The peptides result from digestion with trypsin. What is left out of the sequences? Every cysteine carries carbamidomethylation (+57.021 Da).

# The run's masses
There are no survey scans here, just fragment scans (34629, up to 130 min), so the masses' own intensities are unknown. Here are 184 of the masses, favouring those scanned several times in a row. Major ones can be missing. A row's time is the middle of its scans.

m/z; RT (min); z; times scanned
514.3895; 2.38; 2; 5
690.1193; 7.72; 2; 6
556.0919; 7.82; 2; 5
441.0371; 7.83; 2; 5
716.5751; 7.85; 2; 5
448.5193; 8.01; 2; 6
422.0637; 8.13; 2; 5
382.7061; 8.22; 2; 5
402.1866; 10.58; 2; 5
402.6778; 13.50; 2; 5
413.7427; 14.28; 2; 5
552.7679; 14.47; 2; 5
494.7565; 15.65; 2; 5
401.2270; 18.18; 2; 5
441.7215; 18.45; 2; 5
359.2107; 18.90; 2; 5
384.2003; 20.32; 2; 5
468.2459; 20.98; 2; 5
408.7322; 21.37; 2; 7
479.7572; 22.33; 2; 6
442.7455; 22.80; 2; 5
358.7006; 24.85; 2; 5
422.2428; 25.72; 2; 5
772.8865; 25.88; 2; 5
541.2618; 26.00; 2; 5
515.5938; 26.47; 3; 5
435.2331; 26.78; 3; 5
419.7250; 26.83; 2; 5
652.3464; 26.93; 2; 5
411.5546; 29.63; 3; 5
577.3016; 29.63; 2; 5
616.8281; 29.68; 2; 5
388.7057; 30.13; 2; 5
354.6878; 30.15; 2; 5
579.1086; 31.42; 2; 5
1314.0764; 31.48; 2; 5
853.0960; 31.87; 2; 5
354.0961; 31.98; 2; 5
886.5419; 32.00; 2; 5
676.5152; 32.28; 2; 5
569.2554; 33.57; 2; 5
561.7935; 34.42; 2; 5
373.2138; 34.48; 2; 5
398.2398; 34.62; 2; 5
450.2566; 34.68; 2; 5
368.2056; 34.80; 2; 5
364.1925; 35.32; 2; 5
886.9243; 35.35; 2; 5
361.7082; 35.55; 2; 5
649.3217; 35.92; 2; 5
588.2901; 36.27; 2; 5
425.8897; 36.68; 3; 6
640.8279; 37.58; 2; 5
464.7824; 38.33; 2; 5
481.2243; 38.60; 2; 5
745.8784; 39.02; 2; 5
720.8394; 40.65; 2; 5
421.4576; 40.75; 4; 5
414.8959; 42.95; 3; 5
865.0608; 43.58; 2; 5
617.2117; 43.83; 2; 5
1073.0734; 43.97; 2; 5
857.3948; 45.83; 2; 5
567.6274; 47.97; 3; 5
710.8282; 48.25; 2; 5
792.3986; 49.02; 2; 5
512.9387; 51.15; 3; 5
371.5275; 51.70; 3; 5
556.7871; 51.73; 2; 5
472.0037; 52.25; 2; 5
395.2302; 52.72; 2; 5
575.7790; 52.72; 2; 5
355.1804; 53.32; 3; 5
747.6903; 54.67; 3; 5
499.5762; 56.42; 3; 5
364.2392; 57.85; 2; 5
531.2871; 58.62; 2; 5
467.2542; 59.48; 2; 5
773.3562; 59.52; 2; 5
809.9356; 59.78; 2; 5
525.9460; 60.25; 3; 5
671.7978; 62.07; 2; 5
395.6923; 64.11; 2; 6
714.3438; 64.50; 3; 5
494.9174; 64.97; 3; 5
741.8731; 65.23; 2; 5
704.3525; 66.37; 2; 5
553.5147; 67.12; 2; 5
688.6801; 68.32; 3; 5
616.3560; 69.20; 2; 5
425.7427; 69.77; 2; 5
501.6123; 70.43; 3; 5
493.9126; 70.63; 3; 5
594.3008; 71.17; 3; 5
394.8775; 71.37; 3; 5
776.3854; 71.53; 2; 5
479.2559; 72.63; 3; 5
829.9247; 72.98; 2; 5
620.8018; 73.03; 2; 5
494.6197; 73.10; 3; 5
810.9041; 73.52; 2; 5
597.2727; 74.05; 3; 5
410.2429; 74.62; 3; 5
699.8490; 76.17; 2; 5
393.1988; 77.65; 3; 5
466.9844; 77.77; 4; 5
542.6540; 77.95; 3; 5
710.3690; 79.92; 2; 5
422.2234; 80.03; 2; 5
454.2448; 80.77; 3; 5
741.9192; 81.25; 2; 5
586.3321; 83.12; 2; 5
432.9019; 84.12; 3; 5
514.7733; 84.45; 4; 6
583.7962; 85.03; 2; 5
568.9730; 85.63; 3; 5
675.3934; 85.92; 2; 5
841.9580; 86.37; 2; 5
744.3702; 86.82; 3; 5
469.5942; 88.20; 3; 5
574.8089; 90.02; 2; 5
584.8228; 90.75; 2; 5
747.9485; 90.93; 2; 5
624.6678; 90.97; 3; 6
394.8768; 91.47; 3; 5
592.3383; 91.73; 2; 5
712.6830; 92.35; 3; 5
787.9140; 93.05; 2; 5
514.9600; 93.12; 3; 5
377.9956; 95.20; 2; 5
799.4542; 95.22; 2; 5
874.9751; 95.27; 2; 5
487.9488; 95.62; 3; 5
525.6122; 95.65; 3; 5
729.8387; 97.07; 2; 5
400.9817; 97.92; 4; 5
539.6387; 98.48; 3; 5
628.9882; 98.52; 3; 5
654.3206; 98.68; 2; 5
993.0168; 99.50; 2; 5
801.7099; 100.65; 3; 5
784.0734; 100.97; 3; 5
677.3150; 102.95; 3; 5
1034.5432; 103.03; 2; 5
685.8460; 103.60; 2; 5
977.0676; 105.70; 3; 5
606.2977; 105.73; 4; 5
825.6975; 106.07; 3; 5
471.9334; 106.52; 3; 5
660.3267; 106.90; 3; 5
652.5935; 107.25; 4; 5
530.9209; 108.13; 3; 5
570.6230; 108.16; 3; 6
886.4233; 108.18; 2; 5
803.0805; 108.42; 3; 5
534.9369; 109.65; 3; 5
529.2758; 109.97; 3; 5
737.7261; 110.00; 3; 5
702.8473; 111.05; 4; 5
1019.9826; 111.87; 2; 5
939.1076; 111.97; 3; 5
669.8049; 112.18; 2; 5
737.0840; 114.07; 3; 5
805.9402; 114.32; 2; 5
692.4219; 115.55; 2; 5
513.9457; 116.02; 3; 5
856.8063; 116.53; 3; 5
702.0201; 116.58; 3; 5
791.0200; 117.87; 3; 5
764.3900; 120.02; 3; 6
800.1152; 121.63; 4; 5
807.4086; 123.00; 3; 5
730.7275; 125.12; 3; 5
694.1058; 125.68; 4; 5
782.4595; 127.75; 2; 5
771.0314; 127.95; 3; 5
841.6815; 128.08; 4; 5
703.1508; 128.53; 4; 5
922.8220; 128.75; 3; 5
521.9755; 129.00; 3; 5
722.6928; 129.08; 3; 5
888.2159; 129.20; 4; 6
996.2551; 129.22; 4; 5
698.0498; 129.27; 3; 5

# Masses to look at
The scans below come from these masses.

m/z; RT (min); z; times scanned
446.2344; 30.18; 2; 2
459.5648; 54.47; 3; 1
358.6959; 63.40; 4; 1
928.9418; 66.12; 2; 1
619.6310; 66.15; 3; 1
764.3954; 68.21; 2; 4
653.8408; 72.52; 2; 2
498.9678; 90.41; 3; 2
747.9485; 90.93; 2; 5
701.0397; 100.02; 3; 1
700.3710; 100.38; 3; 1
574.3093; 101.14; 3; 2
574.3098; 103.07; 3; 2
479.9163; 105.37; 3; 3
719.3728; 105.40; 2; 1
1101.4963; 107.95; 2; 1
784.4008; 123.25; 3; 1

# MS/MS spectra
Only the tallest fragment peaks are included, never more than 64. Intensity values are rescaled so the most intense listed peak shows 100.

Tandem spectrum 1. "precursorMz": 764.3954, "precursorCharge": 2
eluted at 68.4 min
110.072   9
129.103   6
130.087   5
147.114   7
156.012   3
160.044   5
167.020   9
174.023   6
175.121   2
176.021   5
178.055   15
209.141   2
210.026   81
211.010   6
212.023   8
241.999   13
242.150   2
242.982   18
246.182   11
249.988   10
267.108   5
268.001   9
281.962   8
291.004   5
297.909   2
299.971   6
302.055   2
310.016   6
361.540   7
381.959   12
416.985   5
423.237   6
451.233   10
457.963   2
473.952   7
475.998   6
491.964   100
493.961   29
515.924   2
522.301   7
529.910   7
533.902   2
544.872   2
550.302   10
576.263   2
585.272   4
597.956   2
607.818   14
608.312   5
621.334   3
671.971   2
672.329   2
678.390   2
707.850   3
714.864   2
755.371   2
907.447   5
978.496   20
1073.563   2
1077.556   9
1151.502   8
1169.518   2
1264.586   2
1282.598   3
Best candidate: LAEHVANDSMTIVK
Posterior probability: 99%
Fragment matches:
| m/z | ion |
|---|---|
| 147.114 | y1 |
| 246.182 | y2 |
| 678.390 | y6 |
| 907.447 | y8 |
| 978.496 | y9 |
| 1077.556 | y10 |
| 607.818 | y11(2+) |
| 672.329 | y12(2+) |
| 707.850 | y13(2+) |
| 451.233 | b4 |
| 550.302 | b5 |
| 621.334 | b6 |
| 1169.518 | b11 |
| 585.272 | b11(2+) |
| 1282.598 | b12 |
| 129.103 | y1-18 |
| 130.087 | y1-17 |
| 1151.502 | b11-18 |
| 576.263 | b11-18(2+) |
| 1264.586 | b12-18 |
| 423.237 | a4 |
| 110.072 | imm(H) |

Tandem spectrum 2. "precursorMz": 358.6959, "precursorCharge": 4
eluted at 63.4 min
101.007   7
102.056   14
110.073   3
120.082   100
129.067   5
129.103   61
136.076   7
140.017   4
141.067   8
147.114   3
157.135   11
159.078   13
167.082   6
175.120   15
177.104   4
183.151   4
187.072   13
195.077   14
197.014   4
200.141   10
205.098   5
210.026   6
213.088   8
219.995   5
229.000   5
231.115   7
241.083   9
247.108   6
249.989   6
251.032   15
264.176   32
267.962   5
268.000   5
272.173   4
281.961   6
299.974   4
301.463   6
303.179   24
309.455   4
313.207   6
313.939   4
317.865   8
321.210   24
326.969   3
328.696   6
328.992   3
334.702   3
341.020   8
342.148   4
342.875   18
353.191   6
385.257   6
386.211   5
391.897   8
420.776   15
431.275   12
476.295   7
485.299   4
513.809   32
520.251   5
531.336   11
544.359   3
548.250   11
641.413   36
Best candidate: EEFGEAKPLKGAR
Posterior probability: 99%
Fragment matches:
| m/z | ion |
|---|---|
| 175.120 | y1 |
| 303.179 | y3 |
| 431.275 | y4 |
| 544.359 | y5 |
| 641.413 | y6 |
| 321.210 | y6(2+) |
| 385.257 | y7(2+) |
| 420.776 | y8(2+) |
| 485.299 | y9(2+) |
| 513.809 | y10(2+) |
| 342.875 | y10(3+) |
| 391.897 | y11(3+) |
| 476.295 | y9-18(2+) |
| 241.083 | b2-18 |
| 102.056 | a1 |
| 129.067 | internal GA |
| 159.078 | internal GE-28 |
| 177.104 | internal FG-28 |
| 187.072 | internal GE |
| 200.141 | internal AK |
| 205.098 | internal FG |
| 120.082 | imm(F) |

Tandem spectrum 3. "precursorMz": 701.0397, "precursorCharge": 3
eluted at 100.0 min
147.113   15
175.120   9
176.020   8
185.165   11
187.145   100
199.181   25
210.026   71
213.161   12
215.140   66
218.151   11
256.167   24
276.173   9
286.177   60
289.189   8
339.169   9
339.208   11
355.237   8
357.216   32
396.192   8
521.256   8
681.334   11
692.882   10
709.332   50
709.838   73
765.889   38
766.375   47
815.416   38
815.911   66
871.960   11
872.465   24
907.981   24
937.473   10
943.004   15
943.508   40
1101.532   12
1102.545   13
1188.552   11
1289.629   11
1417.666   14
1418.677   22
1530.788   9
Best candidate: TLAAIVLGATSPDDRAEEAAK isolated at M+2
Posterior probability: 99%
Fragment matches:
| m/z | ion |
|---|---|
| 147.113 | y1 |
| 218.151 | y2 |
| 289.189 | y3 |
| 1101.532 | y10 |
| 1188.552 | y11 |
| 1289.629 | y12 |
| 1417.666 | y14 |
| 709.332 | y14(2+) |
| 765.889 | y15(2+) |
| 815.416 | y16(2+) |
| 871.960 | y17(2+) |
| 943.004 | y19(2+) |
| 215.140 | b2 |
| 286.177 | b3 |
| 357.216 | b4 |
| 339.208 | b4-18 |
| 187.145 | a2 |
| 185.165 | internal IV-28 |
| 213.161 | internal IV |
| 256.167 | internal LAA |
| 355.237 | internal AAIV |
| 709.838 | y14(2+)+i |
| 815.911 | y16(2+)+i |
| 872.465 | y17(2+)+i |
| 943.508 | y19(2+)+i |
| 1418.677 | y14+i |

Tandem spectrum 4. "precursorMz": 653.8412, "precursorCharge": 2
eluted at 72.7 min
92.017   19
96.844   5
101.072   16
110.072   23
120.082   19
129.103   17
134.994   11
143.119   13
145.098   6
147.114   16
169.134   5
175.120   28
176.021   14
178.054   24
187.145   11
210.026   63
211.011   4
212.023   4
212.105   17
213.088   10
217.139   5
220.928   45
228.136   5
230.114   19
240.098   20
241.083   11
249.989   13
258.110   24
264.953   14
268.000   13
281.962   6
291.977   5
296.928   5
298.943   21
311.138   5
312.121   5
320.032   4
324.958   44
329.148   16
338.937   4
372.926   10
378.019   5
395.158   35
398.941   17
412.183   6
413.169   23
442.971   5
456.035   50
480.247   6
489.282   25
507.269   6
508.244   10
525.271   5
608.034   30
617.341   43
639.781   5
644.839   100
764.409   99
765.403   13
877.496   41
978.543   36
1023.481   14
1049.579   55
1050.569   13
Best candidate: QEATLFQSNLR
Posterior probability: 99%
Fragment matches:
| m/z | ion |
|---|---|
| 175.120 | y1 |
| 489.282 | y4 |
| 617.341 | y5 |
| 764.409 | y6 |
| 877.496 | y7 |
| 978.543 | y8 |
| 1049.579 | y9 |
| 258.110 | b2 |
| 329.148 | b3 |
| 240.098 | b2-18 |
| 241.083 | b2-17 |
| 311.138 | b3-18 |
| 312.121 | b3-17 |
| 412.183 | b4-18 |
| 413.169 | b4-17 |
| 525.271 | b5-18 |
| 101.072 | a1 |
| 230.114 | a2 |
| 644.839 | parent-18(2+) |
| 228.136 | internal NL |
| 120.082 | imm(F) |

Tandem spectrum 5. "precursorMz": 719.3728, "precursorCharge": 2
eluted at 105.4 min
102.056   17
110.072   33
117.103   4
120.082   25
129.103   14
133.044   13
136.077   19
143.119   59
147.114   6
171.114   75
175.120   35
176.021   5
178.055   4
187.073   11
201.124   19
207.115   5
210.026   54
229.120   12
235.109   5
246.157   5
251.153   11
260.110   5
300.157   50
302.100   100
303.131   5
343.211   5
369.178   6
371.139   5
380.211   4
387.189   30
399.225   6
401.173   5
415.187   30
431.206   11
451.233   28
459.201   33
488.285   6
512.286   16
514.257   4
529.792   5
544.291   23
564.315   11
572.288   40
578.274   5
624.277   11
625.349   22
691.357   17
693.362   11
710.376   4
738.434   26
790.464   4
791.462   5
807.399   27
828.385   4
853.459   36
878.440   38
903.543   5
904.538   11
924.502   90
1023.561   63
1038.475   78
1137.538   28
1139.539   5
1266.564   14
Best candidate: ADDIVADLHELAR
Posterior probability: 99%
Fragment matches:
| m/z | ion |
|---|---|
| 175.120 | y1 |
| 246.157 | y2 |
| 488.285 | y4 |
| 625.349 | y5 |
| 738.434 | y6 |
| 853.459 | y7 |
| 924.502 | y8 |
| 1023.561 | y9 |
| 512.286 | y9(2+) |
| 187.073 | b2 |
| 302.100 | b3 |
| 415.187 | b4 |
| 514.257 | b5 |
| 387.189 | a4 |
| 710.376 | parent-18(2+) |
| 102.056 | imm(E) |
| 110.072 | imm(H) |
Likely interfering peptide: GLEVCANEIFER [z=2] - b2 171.114, b3 300.157, b4 399.225, y3 451.233, y4 564.315, y5 693.362, y7 878.440, y8 1038.475, y9 1137.538

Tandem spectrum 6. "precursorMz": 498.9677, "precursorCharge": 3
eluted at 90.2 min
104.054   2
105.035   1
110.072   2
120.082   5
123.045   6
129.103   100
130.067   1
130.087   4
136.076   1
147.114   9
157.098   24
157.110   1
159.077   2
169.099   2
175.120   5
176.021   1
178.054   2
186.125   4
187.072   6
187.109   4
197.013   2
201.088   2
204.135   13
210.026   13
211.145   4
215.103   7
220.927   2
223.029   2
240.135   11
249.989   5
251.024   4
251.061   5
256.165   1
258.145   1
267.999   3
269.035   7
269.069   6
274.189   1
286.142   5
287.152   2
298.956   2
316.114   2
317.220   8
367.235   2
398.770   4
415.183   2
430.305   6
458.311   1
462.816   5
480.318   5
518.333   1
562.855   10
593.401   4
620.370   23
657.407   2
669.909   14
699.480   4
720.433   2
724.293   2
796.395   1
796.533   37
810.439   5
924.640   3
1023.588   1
Best candidate: GVVDAEKPGLVLLGK
Posterior probability: 99%
Fragment matches:
| m/z | ion |
|---|---|
| 147.114 | y1 |
| 204.135 | y2 |
| 317.220 | y3 |
| 430.305 | y4 |
| 699.480 | y7 |
| 796.533 | y8 |
| 398.770 | y8(2+) |
| 462.816 | y9(2+) |
| 562.855 | y11(2+) |
| 620.370 | y12(2+) |
| 669.909 | y13(2+) |
| 157.098 | b2 |
| 256.165 | b3 |
| 130.087 | y1-17 |
| 186.125 | y2-18 |
| 187.109 | y2-17 |
| 518.333 | y10-18(2+) |
| 129.103 | a2 |
| 159.077 | internal DA-28 |
| 187.072 | internal DA |
| 201.088 | internal AE |
| 215.103 | internal VD |
| 240.135 | internal EK-18 |
| 258.145 | internal EK |
| 286.142 | internal VDA |
| 316.114 | internal DAE |
| 367.235 | internal PGLV |
| 415.183 | internal VDAE |
| 480.318 | internal PGLVL |
| 593.401 | internal PGLVLL |

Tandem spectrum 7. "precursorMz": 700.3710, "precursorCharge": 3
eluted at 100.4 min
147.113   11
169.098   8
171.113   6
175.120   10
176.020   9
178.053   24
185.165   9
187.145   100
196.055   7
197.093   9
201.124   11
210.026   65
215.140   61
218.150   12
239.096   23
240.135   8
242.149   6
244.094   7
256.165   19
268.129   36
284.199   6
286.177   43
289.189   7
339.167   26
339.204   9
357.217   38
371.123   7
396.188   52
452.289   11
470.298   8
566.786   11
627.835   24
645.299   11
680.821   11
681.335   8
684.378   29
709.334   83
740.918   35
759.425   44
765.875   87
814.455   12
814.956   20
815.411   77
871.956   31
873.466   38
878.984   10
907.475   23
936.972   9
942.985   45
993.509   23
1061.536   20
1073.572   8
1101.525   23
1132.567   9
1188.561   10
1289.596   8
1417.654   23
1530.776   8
Best candidate: TLAAIVLGATSPDDRAEEAAK
Posterior probability: 99%
Fragment matches:
| m/z | ion |
|---|---|
| 147.113 | y1 |
| 218.150 | y2 |
| 289.189 | y3 |
| 1101.525 | y10 |
| 1188.561 | y11 |
| 1289.596 | y12 |
| 645.299 | y12(2+) |
| 680.821 | y13(2+) |
| 1417.654 | y14 |
| 709.334 | y14(2+) |
| 765.875 | y15(2+) |
| 815.411 | y16(2+) |
| 871.956 | y17(2+) |
| 907.475 | y18(2+) |
| 942.985 | y19(2+) |
| 215.140 | b2 |
| 286.177 | b3 |
| 357.217 | b4 |
| 470.298 | b5 |
| 201.124 | y2-17 |
| 339.204 | b4-18 |
| 452.289 | b5-18 |
| 187.145 | a2 |
| 171.113 | internal LG |
| 242.149 | internal LGA |
| 256.165 | internal LAA |
| 284.199 | internal AIV |

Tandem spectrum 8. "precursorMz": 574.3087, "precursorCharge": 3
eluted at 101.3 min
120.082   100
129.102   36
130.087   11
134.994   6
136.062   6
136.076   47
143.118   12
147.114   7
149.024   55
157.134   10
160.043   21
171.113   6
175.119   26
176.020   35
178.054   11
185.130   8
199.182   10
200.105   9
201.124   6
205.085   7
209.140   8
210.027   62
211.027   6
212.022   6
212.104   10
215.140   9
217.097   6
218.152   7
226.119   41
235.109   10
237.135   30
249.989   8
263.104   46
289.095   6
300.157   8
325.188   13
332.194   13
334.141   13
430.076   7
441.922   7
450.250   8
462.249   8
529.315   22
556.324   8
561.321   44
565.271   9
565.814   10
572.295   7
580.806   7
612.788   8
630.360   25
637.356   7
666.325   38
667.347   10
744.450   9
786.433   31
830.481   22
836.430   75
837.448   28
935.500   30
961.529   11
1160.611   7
Best candidate: HVPNLPQVGITDFQR
Posterior probability: 99%
Fragment matches:
| m/z | ion |
|---|---|
| 175.119 | y1 |
| 450.250 | y3 |
| 565.271 | y4 |
| 666.325 | y5 |
| 836.430 | y7 |
| 935.500 | y8 |
| 1160.611 | y10 |
| 580.806 | y10(2+) |
| 637.356 | y11(2+) |
| 237.135 | b2 |
| 561.321 | b5 |
| 786.433 | b7 |
| 572.295 | y10-17(2+) |
| 209.140 | a2 |
| 325.188 | internal PNL |
| 120.082 | imm(F) |

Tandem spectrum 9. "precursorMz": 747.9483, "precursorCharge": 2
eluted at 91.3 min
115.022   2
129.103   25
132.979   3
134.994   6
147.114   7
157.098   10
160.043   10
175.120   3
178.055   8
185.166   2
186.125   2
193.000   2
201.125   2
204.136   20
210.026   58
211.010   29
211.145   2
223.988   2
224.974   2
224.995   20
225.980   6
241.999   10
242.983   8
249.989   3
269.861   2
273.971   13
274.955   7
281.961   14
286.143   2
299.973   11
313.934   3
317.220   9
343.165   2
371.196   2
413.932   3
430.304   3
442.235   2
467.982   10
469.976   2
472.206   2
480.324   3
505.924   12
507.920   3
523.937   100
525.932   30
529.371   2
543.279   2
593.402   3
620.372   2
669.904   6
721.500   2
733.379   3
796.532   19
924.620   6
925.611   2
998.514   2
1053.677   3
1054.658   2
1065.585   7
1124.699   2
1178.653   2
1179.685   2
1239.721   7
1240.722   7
Same neutral mass as scan 6, at another charge. Shared peaks include that scan's b2, y1, y2, y3, y4, y8, y12(2+) and y13(2+).
Best candidate: GVVDAEKPGLVLLGK
Posterior probability: 99%
Fragment matches:
| m/z | ion |
|---|---|
| 147.114 | y1 |
| 204.136 | y2 |
| 317.220 | y3 |
| 430.304 | y4 |
| 529.371 | y5 |
| 796.532 | y8 |
| 924.620 | y9 |
| 1053.677 | y10 |
| 1124.699 | y11 |
| 1239.721 | y12 |
| 620.372 | y12(2+) |
| 669.904 | y13(2+) |
| 157.098 | b2 |
| 371.196 | b4 |
| 442.235 | b5 |
| 1065.585 | b11 |
| 186.125 | y2-18 |
| 129.103 | a2 |
| 286.143 | internal VDA |
| 480.324 | internal PGLVL |
| 593.402 | internal PGLVLL |
| 1240.722 | y12+i |

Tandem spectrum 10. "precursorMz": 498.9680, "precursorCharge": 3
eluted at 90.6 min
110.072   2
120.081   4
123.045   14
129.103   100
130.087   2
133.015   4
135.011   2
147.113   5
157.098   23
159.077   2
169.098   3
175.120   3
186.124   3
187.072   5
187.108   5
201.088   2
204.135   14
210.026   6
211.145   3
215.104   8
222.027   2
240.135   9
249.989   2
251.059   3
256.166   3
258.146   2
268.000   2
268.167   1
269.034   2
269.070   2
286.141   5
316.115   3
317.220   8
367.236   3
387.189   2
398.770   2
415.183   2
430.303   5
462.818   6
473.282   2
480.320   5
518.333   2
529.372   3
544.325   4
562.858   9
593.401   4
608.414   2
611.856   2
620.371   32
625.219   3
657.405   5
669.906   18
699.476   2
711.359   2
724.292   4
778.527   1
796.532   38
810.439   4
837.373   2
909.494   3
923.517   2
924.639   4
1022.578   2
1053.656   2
Same neutral mass as scan 9, in a different charge state. The peaks in common include that scan's y1, y2, y3, y4, y5, y8, y12(2+) and y13(2+).
Best candidate: GVVDAEKPGLVLLGK
Posterior probability: 99%
Fragment matches:
| m/z | ion |
|---|---|
| 147.113 | y1 |
| 204.135 | y2 |
| 317.220 | y3 |
| 430.303 | y4 |
| 529.372 | y5 |
| 699.476 | y7 |
| 796.532 | y8 |
| 398.770 | y8(2+) |
| 462.818 | y9(2+) |
| 562.858 | y11(2+) |
| 620.371 | y12(2+) |
| 669.906 | y13(2+) |
| 157.098 | b2 |
| 256.166 | b3 |
| 130.087 | y1-17 |
| 186.124 | y2-18 |
| 187.108 | y2-17 |
| 518.333 | y10-18(2+) |
| 611.856 | y12-17(2+) |
| 129.103 | a2 |
| 159.077 | internal DA-28 |
| 187.072 | internal DA |
| 201.088 | internal AE |
| 215.104 | internal VD |
| 240.135 | internal EK-18 |
| 258.146 | internal EK |
| 268.167 | internal PGL |
| 286.141 | internal VDA |
| 316.115 | internal DAE |
| 367.236 | internal PGLV |
| 415.183 | internal VDAE |
| 480.320 | internal PGLVL |
| 593.401 | internal PGLVLL |

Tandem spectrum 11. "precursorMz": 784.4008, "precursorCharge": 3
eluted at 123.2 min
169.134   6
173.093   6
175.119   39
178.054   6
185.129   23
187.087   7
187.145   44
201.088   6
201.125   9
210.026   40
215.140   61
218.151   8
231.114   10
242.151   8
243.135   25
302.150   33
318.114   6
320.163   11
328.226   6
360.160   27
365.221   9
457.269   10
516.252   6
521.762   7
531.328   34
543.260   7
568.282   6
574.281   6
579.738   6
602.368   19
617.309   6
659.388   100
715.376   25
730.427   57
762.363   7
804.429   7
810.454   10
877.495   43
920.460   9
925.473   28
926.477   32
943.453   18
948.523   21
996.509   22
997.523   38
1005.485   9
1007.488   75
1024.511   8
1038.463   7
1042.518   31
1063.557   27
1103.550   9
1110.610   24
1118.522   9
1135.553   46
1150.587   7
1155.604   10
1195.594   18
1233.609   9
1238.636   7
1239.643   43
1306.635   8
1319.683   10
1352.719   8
Best candidate: ASAGQQEITGVLMDAFAGAGTVVR isolated at M+2
Posterior probability: 99%
Fragment matches:
| m/z | ion |
|---|---|
| 175.119 | y1 |
| 531.328 | y5 |
| 602.368 | y6 |
| 659.388 | y7 |
| 730.427 | y8 |
| 877.495 | y9 |
| 948.523 | y10 |
| 1063.557 | y11 |
| 543.260 | b6 |
| 943.453 | b10 |
| 1042.518 | b11 |
| 1155.604 | b12 |
| 1024.511 | b11-18 |
| 318.114 | internal MDA |
| 360.160 | internal LMD |

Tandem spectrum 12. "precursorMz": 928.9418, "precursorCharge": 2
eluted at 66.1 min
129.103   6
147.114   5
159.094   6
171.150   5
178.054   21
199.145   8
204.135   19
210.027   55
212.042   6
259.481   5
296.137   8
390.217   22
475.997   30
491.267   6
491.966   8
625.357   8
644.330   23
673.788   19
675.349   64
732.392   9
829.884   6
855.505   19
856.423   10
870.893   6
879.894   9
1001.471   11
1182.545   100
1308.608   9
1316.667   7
Best candidate: VVAAEDRDPNDPSTWGK
Posterior probability: 90%
Fragment matches:
| m/z | ion |
|---|---|
| 147.114 | y1 |
| 204.135 | y2 |
| 390.217 | y3 |
| 491.267 | y4 |
| 675.349 | y6 |
| 1001.471 | y9 |
| 829.884 | y15(2+) |
| 199.145 | b2 |
| 856.423 | b8 |
| 1182.545 | b11 |
| 129.103 | y1-18 |
| 870.893 | y16-17(2+) |
| 171.150 | a2 |
| 159.094 | imm(W) |

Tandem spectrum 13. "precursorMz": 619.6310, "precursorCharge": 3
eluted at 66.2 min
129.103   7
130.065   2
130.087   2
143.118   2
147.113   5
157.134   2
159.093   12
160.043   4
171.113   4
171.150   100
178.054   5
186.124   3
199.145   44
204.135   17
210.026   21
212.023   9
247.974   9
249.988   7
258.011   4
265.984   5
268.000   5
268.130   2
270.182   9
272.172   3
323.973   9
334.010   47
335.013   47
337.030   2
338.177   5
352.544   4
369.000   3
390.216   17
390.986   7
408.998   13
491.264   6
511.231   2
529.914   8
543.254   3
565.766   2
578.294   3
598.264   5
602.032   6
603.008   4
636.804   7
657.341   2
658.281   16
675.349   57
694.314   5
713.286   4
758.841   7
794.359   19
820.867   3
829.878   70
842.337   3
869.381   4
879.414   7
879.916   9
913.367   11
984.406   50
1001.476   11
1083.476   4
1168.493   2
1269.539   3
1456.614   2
The same neutral mass as scan 12, in a different charge state and at about the same time. The peaks in common include scan 12's b2, y1, y2, y3, y4, y6, y9 and y15(2+).
Best candidate: VVAAEDRDPNDPSTWGK
Posterior probability: 99%
Fragment matches:
| m/z | ion |
|---|---|
| 147.113 | y1 |
| 204.135 | y2 |
| 390.216 | y3 |
| 491.264 | y4 |
| 578.294 | y5 |
| 675.349 | y6 |
| 338.177 | y6(2+) |
| 1001.476 | y9 |
| 636.804 | y11(2+) |
| 694.314 | y12(2+) |
| 758.841 | y13(2+) |
| 794.359 | y14(2+) |
| 829.878 | y15(2+) |
| 879.414 | y16(2+) |
| 199.145 | b2 |
| 270.182 | b3 |
| 129.103 | y1-18 |
| 130.087 | y1-17 |
| 186.124 | y2-18 |
| 657.341 | y6-18 |
| 820.867 | y15-18(2+) |
| 171.150 | a2 |
| 143.118 | internal VA-28 |
| 171.113 | internal VA |
| 159.093 | imm(W) |
| 879.916 | y16(2+)+i |

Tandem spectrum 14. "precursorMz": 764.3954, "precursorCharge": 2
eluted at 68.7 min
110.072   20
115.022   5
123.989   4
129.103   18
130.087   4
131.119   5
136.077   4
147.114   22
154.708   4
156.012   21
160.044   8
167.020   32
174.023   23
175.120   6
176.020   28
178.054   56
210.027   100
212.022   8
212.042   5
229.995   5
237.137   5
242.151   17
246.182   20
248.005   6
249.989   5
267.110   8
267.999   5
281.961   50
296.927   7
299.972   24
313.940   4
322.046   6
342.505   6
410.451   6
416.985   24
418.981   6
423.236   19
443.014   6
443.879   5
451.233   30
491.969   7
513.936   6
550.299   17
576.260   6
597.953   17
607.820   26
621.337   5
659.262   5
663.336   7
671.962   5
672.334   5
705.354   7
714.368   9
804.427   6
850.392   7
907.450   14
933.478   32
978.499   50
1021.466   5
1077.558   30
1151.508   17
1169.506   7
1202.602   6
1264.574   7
The same precursor as scan 1 and at about the same time. Recurring here: scan 1's b11, y1, y2, y8, y9, y10, y11(2+) and y12(2+).
Best candidate: LAEHVANDSMTIVK
Posterior probability: 99%
Fragment matches:
| m/z | ion |
|---|---|
| 147.114 | y1 |
| 246.182 | y2 |
| 907.450 | y8 |
| 978.499 | y9 |
| 1077.558 | y10 |
| 607.820 | y11(2+) |
| 672.334 | y12(2+) |
| 451.233 | b4 |
| 550.299 | b5 |
| 621.337 | b6 |
| 850.392 | b8 |
| 1169.506 | b11 |
| 129.103 | y1-18 |
| 130.087 | y1-17 |
| 663.336 | y12-18(2+) |
| 1151.508 | b11-18 |
| 576.260 | b11-18(2+) |
| 423.236 | a4 |
| 110.072 | imm(H) |

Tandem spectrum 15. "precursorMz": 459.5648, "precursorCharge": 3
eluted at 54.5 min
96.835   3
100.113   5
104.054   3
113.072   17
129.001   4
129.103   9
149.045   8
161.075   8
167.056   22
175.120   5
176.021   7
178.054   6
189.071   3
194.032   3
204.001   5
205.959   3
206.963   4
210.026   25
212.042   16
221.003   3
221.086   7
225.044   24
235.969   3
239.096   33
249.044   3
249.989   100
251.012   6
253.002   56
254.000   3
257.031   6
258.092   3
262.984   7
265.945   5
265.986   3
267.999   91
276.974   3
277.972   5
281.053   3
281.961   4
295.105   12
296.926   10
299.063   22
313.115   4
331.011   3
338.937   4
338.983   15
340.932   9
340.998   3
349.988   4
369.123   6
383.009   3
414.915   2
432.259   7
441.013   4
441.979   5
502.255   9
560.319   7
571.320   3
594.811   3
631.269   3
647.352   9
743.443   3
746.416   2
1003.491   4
Best candidate: GMGKPCVSGAGSLR
Posterior probability: 90%
Fragment matches:
| m/z | ion |
|---|---|
| 175.120 | y1 |
| 432.259 | y4 |
| 560.319 | y6 |
| 647.352 | y7 |
| 746.416 | y8 |
| 1003.491 | y10 |
| 502.255 | y10(2+) |
| 594.811 | y12(2+) |
| 189.071 | b2 |
| 631.269 | b6 |
| 161.075 | a2 |
| 104.054 | imm(M) |

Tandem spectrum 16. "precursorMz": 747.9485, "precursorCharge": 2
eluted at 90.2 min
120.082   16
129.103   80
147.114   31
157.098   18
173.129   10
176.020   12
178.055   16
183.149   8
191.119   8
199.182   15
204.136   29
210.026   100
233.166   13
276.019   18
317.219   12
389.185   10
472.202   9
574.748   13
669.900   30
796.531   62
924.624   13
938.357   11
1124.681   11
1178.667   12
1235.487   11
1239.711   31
Same neutral mass as scan 10, at another charge and at about the same time. Shared peaks include that scan's b2, y1, y2, y3, y8 and y13(2+).
Best candidate: GVVDAEKPGLVLLGK
Posterior probability: 99%
Fragment matches:
| m/z | ion |
|---|---|
| 147.114 | y1 |
| 204.136 | y2 |
| 317.219 | y3 |
| 796.531 | y8 |
| 924.624 | y9 |
| 1239.711 | y12 |
| 669.900 | y13(2+) |
| 157.098 | b2 |
| 1178.667 | b12 |
| 129.103 | a2 |

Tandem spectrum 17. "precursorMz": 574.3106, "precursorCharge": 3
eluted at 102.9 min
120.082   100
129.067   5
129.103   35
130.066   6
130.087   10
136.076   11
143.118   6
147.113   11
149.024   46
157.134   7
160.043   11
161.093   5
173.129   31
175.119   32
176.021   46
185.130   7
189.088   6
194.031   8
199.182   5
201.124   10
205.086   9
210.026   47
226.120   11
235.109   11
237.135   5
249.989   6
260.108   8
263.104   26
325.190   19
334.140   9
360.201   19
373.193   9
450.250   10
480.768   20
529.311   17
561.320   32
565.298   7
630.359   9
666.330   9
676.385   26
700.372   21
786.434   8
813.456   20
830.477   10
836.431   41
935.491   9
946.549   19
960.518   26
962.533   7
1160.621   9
The same precursor as scan 8, but 2 min later. Shared peaks include scan 8's b5, b7, y1, y3, y5, y7, y8 and y10.
Best candidate: HVPNLPQVGITDFQR
Posterior probability: 90%
Fragment matches:
| m/z | ion |
|---|---|
| 175.119 | y1 |
| 450.250 | y3 |
| 666.330 | y5 |
| 836.431 | y7 |
| 935.491 | y8 |
| 1160.621 | y10 |
| 237.135 | b2 |
| 561.320 | b5 |
| 786.434 | b7 |
| 325.190 | internal PNL |
| 120.082 | imm(F) |

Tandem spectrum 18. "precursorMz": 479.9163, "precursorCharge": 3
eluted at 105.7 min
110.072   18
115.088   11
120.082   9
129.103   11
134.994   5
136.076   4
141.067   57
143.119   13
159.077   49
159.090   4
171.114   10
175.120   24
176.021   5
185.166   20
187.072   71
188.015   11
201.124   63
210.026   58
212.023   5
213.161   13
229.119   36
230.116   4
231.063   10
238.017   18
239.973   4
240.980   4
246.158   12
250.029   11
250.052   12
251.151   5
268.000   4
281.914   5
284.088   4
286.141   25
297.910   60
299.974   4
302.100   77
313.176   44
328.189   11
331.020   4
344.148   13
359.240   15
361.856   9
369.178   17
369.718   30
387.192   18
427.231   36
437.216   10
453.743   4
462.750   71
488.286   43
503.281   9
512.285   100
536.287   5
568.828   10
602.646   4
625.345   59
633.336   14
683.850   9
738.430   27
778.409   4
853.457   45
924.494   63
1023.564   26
Same neutral mass as scan 5, at another charge and at about the same time. The peaks in common include scan 5's y2, y4, y5, y6, y7, y8, y9 and y9(2+).
Best candidate: ADDIVADLHELAR
Posterior probability: 99%
Fragment matches:
| m/z | ion |
|---|---|
| 175.120 | y1 |
| 246.158 | y2 |
| 359.240 | y3 |
| 488.286 | y4 |
| 625.345 | y5 |
| 313.176 | y5(2+) |
| 738.430 | y6 |
| 369.718 | y6(2+) |
| 853.457 | y7 |
| 427.231 | y7(2+) |
| 924.494 | y8 |
| 462.750 | y8(2+) |
| 1023.564 | y9 |
| 512.285 | y9(2+) |
| 568.828 | y10(2+) |
| 683.850 | y12(2+) |
| 187.072 | b2 |
| 302.100 | b3 |
| 453.743 | y8-18(2+) |
| 503.281 | y9-18(2+) |
| 284.088 | b3-18 |
| 159.077 | a2 |
| 143.119 | internal VA-28 |
| 171.114 | internal VA |
| 185.166 | internal IV-28 |
| 201.124 | internal DI-28 |
| 213.161 | internal IV |
| 229.119 | internal DI |
| 231.063 | internal DD |
| 251.151 | internal LH |
| 286.141 | internal VAD |
| 328.189 | internal DIV |
| 344.148 | internal DDI |
| 437.216 | internal ADLH |
| 110.072 | imm(H) |

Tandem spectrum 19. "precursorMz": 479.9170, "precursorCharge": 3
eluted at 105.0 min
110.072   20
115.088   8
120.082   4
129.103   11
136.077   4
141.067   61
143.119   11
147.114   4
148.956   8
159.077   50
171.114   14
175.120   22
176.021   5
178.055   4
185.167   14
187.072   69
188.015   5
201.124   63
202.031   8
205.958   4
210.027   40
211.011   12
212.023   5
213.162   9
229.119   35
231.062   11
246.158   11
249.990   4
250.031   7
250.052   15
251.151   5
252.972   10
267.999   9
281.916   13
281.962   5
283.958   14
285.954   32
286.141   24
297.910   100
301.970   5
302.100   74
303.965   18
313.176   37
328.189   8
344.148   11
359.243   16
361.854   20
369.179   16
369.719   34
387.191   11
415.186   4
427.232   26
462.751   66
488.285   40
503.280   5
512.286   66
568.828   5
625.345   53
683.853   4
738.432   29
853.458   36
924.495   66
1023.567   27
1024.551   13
Same neutral mass as scan 5, at another charge and at about the same time. Shared peaks include that scan's y2, y4, y5, y6, y7, y8, y9 and y9(2+).
Best candidate: ADDIVADLHELAR
Posterior probability: 99%
Fragment matches:
| m/z | ion |
|---|---|
| 175.120 | y1 |
| 246.158 | y2 |
| 359.243 | y3 |
| 488.285 | y4 |
| 625.345 | y5 |
| 313.176 | y5(2+) |
| 738.432 | y6 |
| 369.719 | y6(2+) |
| 853.458 | y7 |
| 427.232 | y7(2+) |
| 924.495 | y8 |
| 462.751 | y8(2+) |
| 1023.567 | y9 |
| 512.286 | y9(2+) |
| 568.828 | y10(2+) |
| 683.853 | y12(2+) |
| 187.072 | b2 |
| 302.100 | b3 |
| 415.186 | b4 |
| 503.280 | y9-18(2+) |
| 159.077 | a2 |
| 387.191 | a4 |
| 143.119 | internal VA-28 |
| 171.114 | internal VA |
| 185.167 | internal IV-28 |
| 201.124 | internal DI-28 |
| 213.162 | internal IV |
| 229.119 | internal DI |
| 231.062 | internal DD |
| 251.151 | internal LH |
| 286.141 | internal VAD |
| 328.189 | internal DIV |
| 344.148 | internal DDI |
| 110.072 | imm(H) |

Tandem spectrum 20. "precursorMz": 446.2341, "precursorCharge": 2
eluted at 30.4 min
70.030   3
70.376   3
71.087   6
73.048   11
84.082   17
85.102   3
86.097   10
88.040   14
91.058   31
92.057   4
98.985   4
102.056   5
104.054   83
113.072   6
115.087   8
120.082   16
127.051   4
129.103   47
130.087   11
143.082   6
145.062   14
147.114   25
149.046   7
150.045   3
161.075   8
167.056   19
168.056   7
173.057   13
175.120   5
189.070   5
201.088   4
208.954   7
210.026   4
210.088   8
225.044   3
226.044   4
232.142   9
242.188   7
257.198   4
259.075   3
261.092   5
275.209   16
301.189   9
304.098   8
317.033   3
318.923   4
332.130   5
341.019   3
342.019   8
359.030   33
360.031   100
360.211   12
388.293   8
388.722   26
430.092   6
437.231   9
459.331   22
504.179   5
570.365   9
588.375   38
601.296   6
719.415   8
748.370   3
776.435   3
Best candidate: DGMEALKK
Posterior probability: 99%
Fragment matches:
| m/z | ion |
|---|---|
| 147.114 | y1 |
| 275.209 | y2 |
| 388.293 | y3 |
| 459.331 | y4 |
| 588.375 | y5 |
| 719.415 | y6 |
| 360.211 | y6(2+) |
| 776.435 | y7 |
| 388.722 | y7(2+) |
| 173.057 | b2 |
| 304.098 | b3 |
| 504.179 | b5 |
| 129.103 | y1-18 |
| 130.087 | y1-17 |
| 257.198 | y2-18 |
| 570.365 | y5-18 |
| 88.040 | a1 |
| 145.062 | a2 |
| 437.231 | parent-18(2+) |
| 161.075 | internal GM-28 |
| 189.070 | internal GM |
| 201.088 | internal EA |
| 242.188 | internal LK |
| 261.092 | internal ME |
| 332.130 | internal MEA |
| 84.082 | imm(K-17) |
| 86.097 | imm(L/I) |
| 102.056 | imm(E) |
| 104.054 | imm(M) |

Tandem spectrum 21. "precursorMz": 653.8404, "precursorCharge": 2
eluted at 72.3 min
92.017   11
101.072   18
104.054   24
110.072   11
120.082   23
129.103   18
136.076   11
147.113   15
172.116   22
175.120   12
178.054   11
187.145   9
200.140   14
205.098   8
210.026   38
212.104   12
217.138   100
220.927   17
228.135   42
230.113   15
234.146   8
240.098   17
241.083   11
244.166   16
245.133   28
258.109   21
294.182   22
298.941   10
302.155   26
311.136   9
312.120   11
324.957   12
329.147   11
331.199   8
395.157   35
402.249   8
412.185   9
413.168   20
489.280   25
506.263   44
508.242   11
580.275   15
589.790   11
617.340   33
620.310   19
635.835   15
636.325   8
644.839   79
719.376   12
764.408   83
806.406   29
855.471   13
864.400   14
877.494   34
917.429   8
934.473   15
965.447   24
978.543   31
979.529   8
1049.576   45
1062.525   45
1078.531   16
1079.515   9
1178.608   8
Same precursor as scan 4 and at about the same time. Recurring here: that scan's b3, y1, y4, y5, y6, y7, y8 and y9.
Best candidate: QEATLFQSNLR
Posterior probability: 99%
Fragment matches:
| m/z | ion |
|---|---|
| 175.120 | y1 |
| 402.249 | y3 |
| 489.280 | y4 |
| 617.340 | y5 |
| 764.408 | y6 |
| 877.494 | y7 |
| 978.543 | y8 |
| 1049.576 | y9 |
| 258.109 | b2 |
| 329.147 | b3 |
| 240.098 | b2-18 |
| 241.083 | b2-17 |
| 311.136 | b3-18 |
| 312.120 | b3-17 |
| 412.185 | b4-18 |
| 413.168 | b4-17 |
| 101.072 | a1 |
| 230.113 | a2 |
| 644.839 | parent-18(2+) |
| 120.082 | imm(F) |

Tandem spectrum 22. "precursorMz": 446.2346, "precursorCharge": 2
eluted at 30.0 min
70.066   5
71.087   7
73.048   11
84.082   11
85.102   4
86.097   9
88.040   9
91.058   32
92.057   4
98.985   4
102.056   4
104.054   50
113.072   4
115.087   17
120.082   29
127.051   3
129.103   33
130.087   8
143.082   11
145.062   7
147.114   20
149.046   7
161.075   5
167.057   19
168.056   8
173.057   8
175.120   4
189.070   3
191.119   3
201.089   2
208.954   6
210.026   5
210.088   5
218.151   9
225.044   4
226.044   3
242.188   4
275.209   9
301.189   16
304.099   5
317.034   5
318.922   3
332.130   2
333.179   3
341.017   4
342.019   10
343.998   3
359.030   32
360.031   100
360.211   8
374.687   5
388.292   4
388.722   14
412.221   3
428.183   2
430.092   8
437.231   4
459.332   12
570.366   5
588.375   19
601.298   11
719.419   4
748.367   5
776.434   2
The same precursor as scan 20 and at about the same time. The peaks in common include scan 20's y2, y3, y4, y5, y6, y6(2+), y7 and y7(2+).
Best candidate: DGMEALKK
Posterior probability: 99%
Fragment matches:
| m/z | ion |
|---|---|
| 147.114 | y1 |
| 275.209 | y2 |
| 388.292 | y3 |
| 459.332 | y4 |
| 588.375 | y5 |
| 719.419 | y6 |
| 360.211 | y6(2+) |
| 776.434 | y7 |
| 388.722 | y7(2+) |
| 173.057 | b2 |
| 304.099 | b3 |
| 129.103 | y1-18 |
| 130.087 | y1-17 |
| 570.366 | y5-18 |
| 88.040 | a1 |
| 145.062 | a2 |
| 437.231 | parent-18(2+) |
| 332.130 | internal MEA |
| 84.082 | imm(K-17) |
| 86.097 | imm(L/I) |
| 102.056 | imm(E) |
| 104.054 | imm(M) |

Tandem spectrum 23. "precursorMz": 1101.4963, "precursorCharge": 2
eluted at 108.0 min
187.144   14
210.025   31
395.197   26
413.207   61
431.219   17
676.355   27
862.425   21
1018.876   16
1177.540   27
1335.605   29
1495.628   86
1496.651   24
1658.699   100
Best candidate: ESLTLYCSADEAWCQQIK
Posterior probability: 90%
Fragment matches:
| m/z | ion |
|---|---|
| 676.355 | y5 |
| 862.425 | y6 |
| 1177.540 | y9 |
| 1335.605 | y11 |
| 1495.628 | y12 |
| 1658.699 | y13 |
| 431.219 | b4 |
| 413.207 | b4-18 |

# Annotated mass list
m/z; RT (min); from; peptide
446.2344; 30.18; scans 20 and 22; DGMEALKK
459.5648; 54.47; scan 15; GMGKPCVSGAGSLR
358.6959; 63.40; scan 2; EEFGEAKPLKGAR
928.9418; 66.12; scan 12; VVAAEDRDPNDPSTWGK
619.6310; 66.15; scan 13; VVAAEDRDPNDPSTWGK
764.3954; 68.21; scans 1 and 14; LAEHVANDSMTIVK
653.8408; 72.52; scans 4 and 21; QEATLFQSNLR
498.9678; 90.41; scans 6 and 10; GVVDAEKPGLVLLGK
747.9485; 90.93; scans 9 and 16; GVVDAEKPGLVLLGK
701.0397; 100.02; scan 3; TLAAIVLGATSPDDRAEEAAK isolated at M+2
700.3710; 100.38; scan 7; TLAAIVLGATSPDDRAEEAAK
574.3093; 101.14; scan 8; HVPNLPQVGITDFQR
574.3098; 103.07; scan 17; HVPNLPQVGITDFQR
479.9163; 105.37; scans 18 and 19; ADDIVADLHELAR
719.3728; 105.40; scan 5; ADDIVADLHELAR
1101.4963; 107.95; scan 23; ESLTLYCSADEAWCQQIK
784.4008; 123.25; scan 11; ASAGQQEITGVLMDAFAGAGTVVR isolated at M+2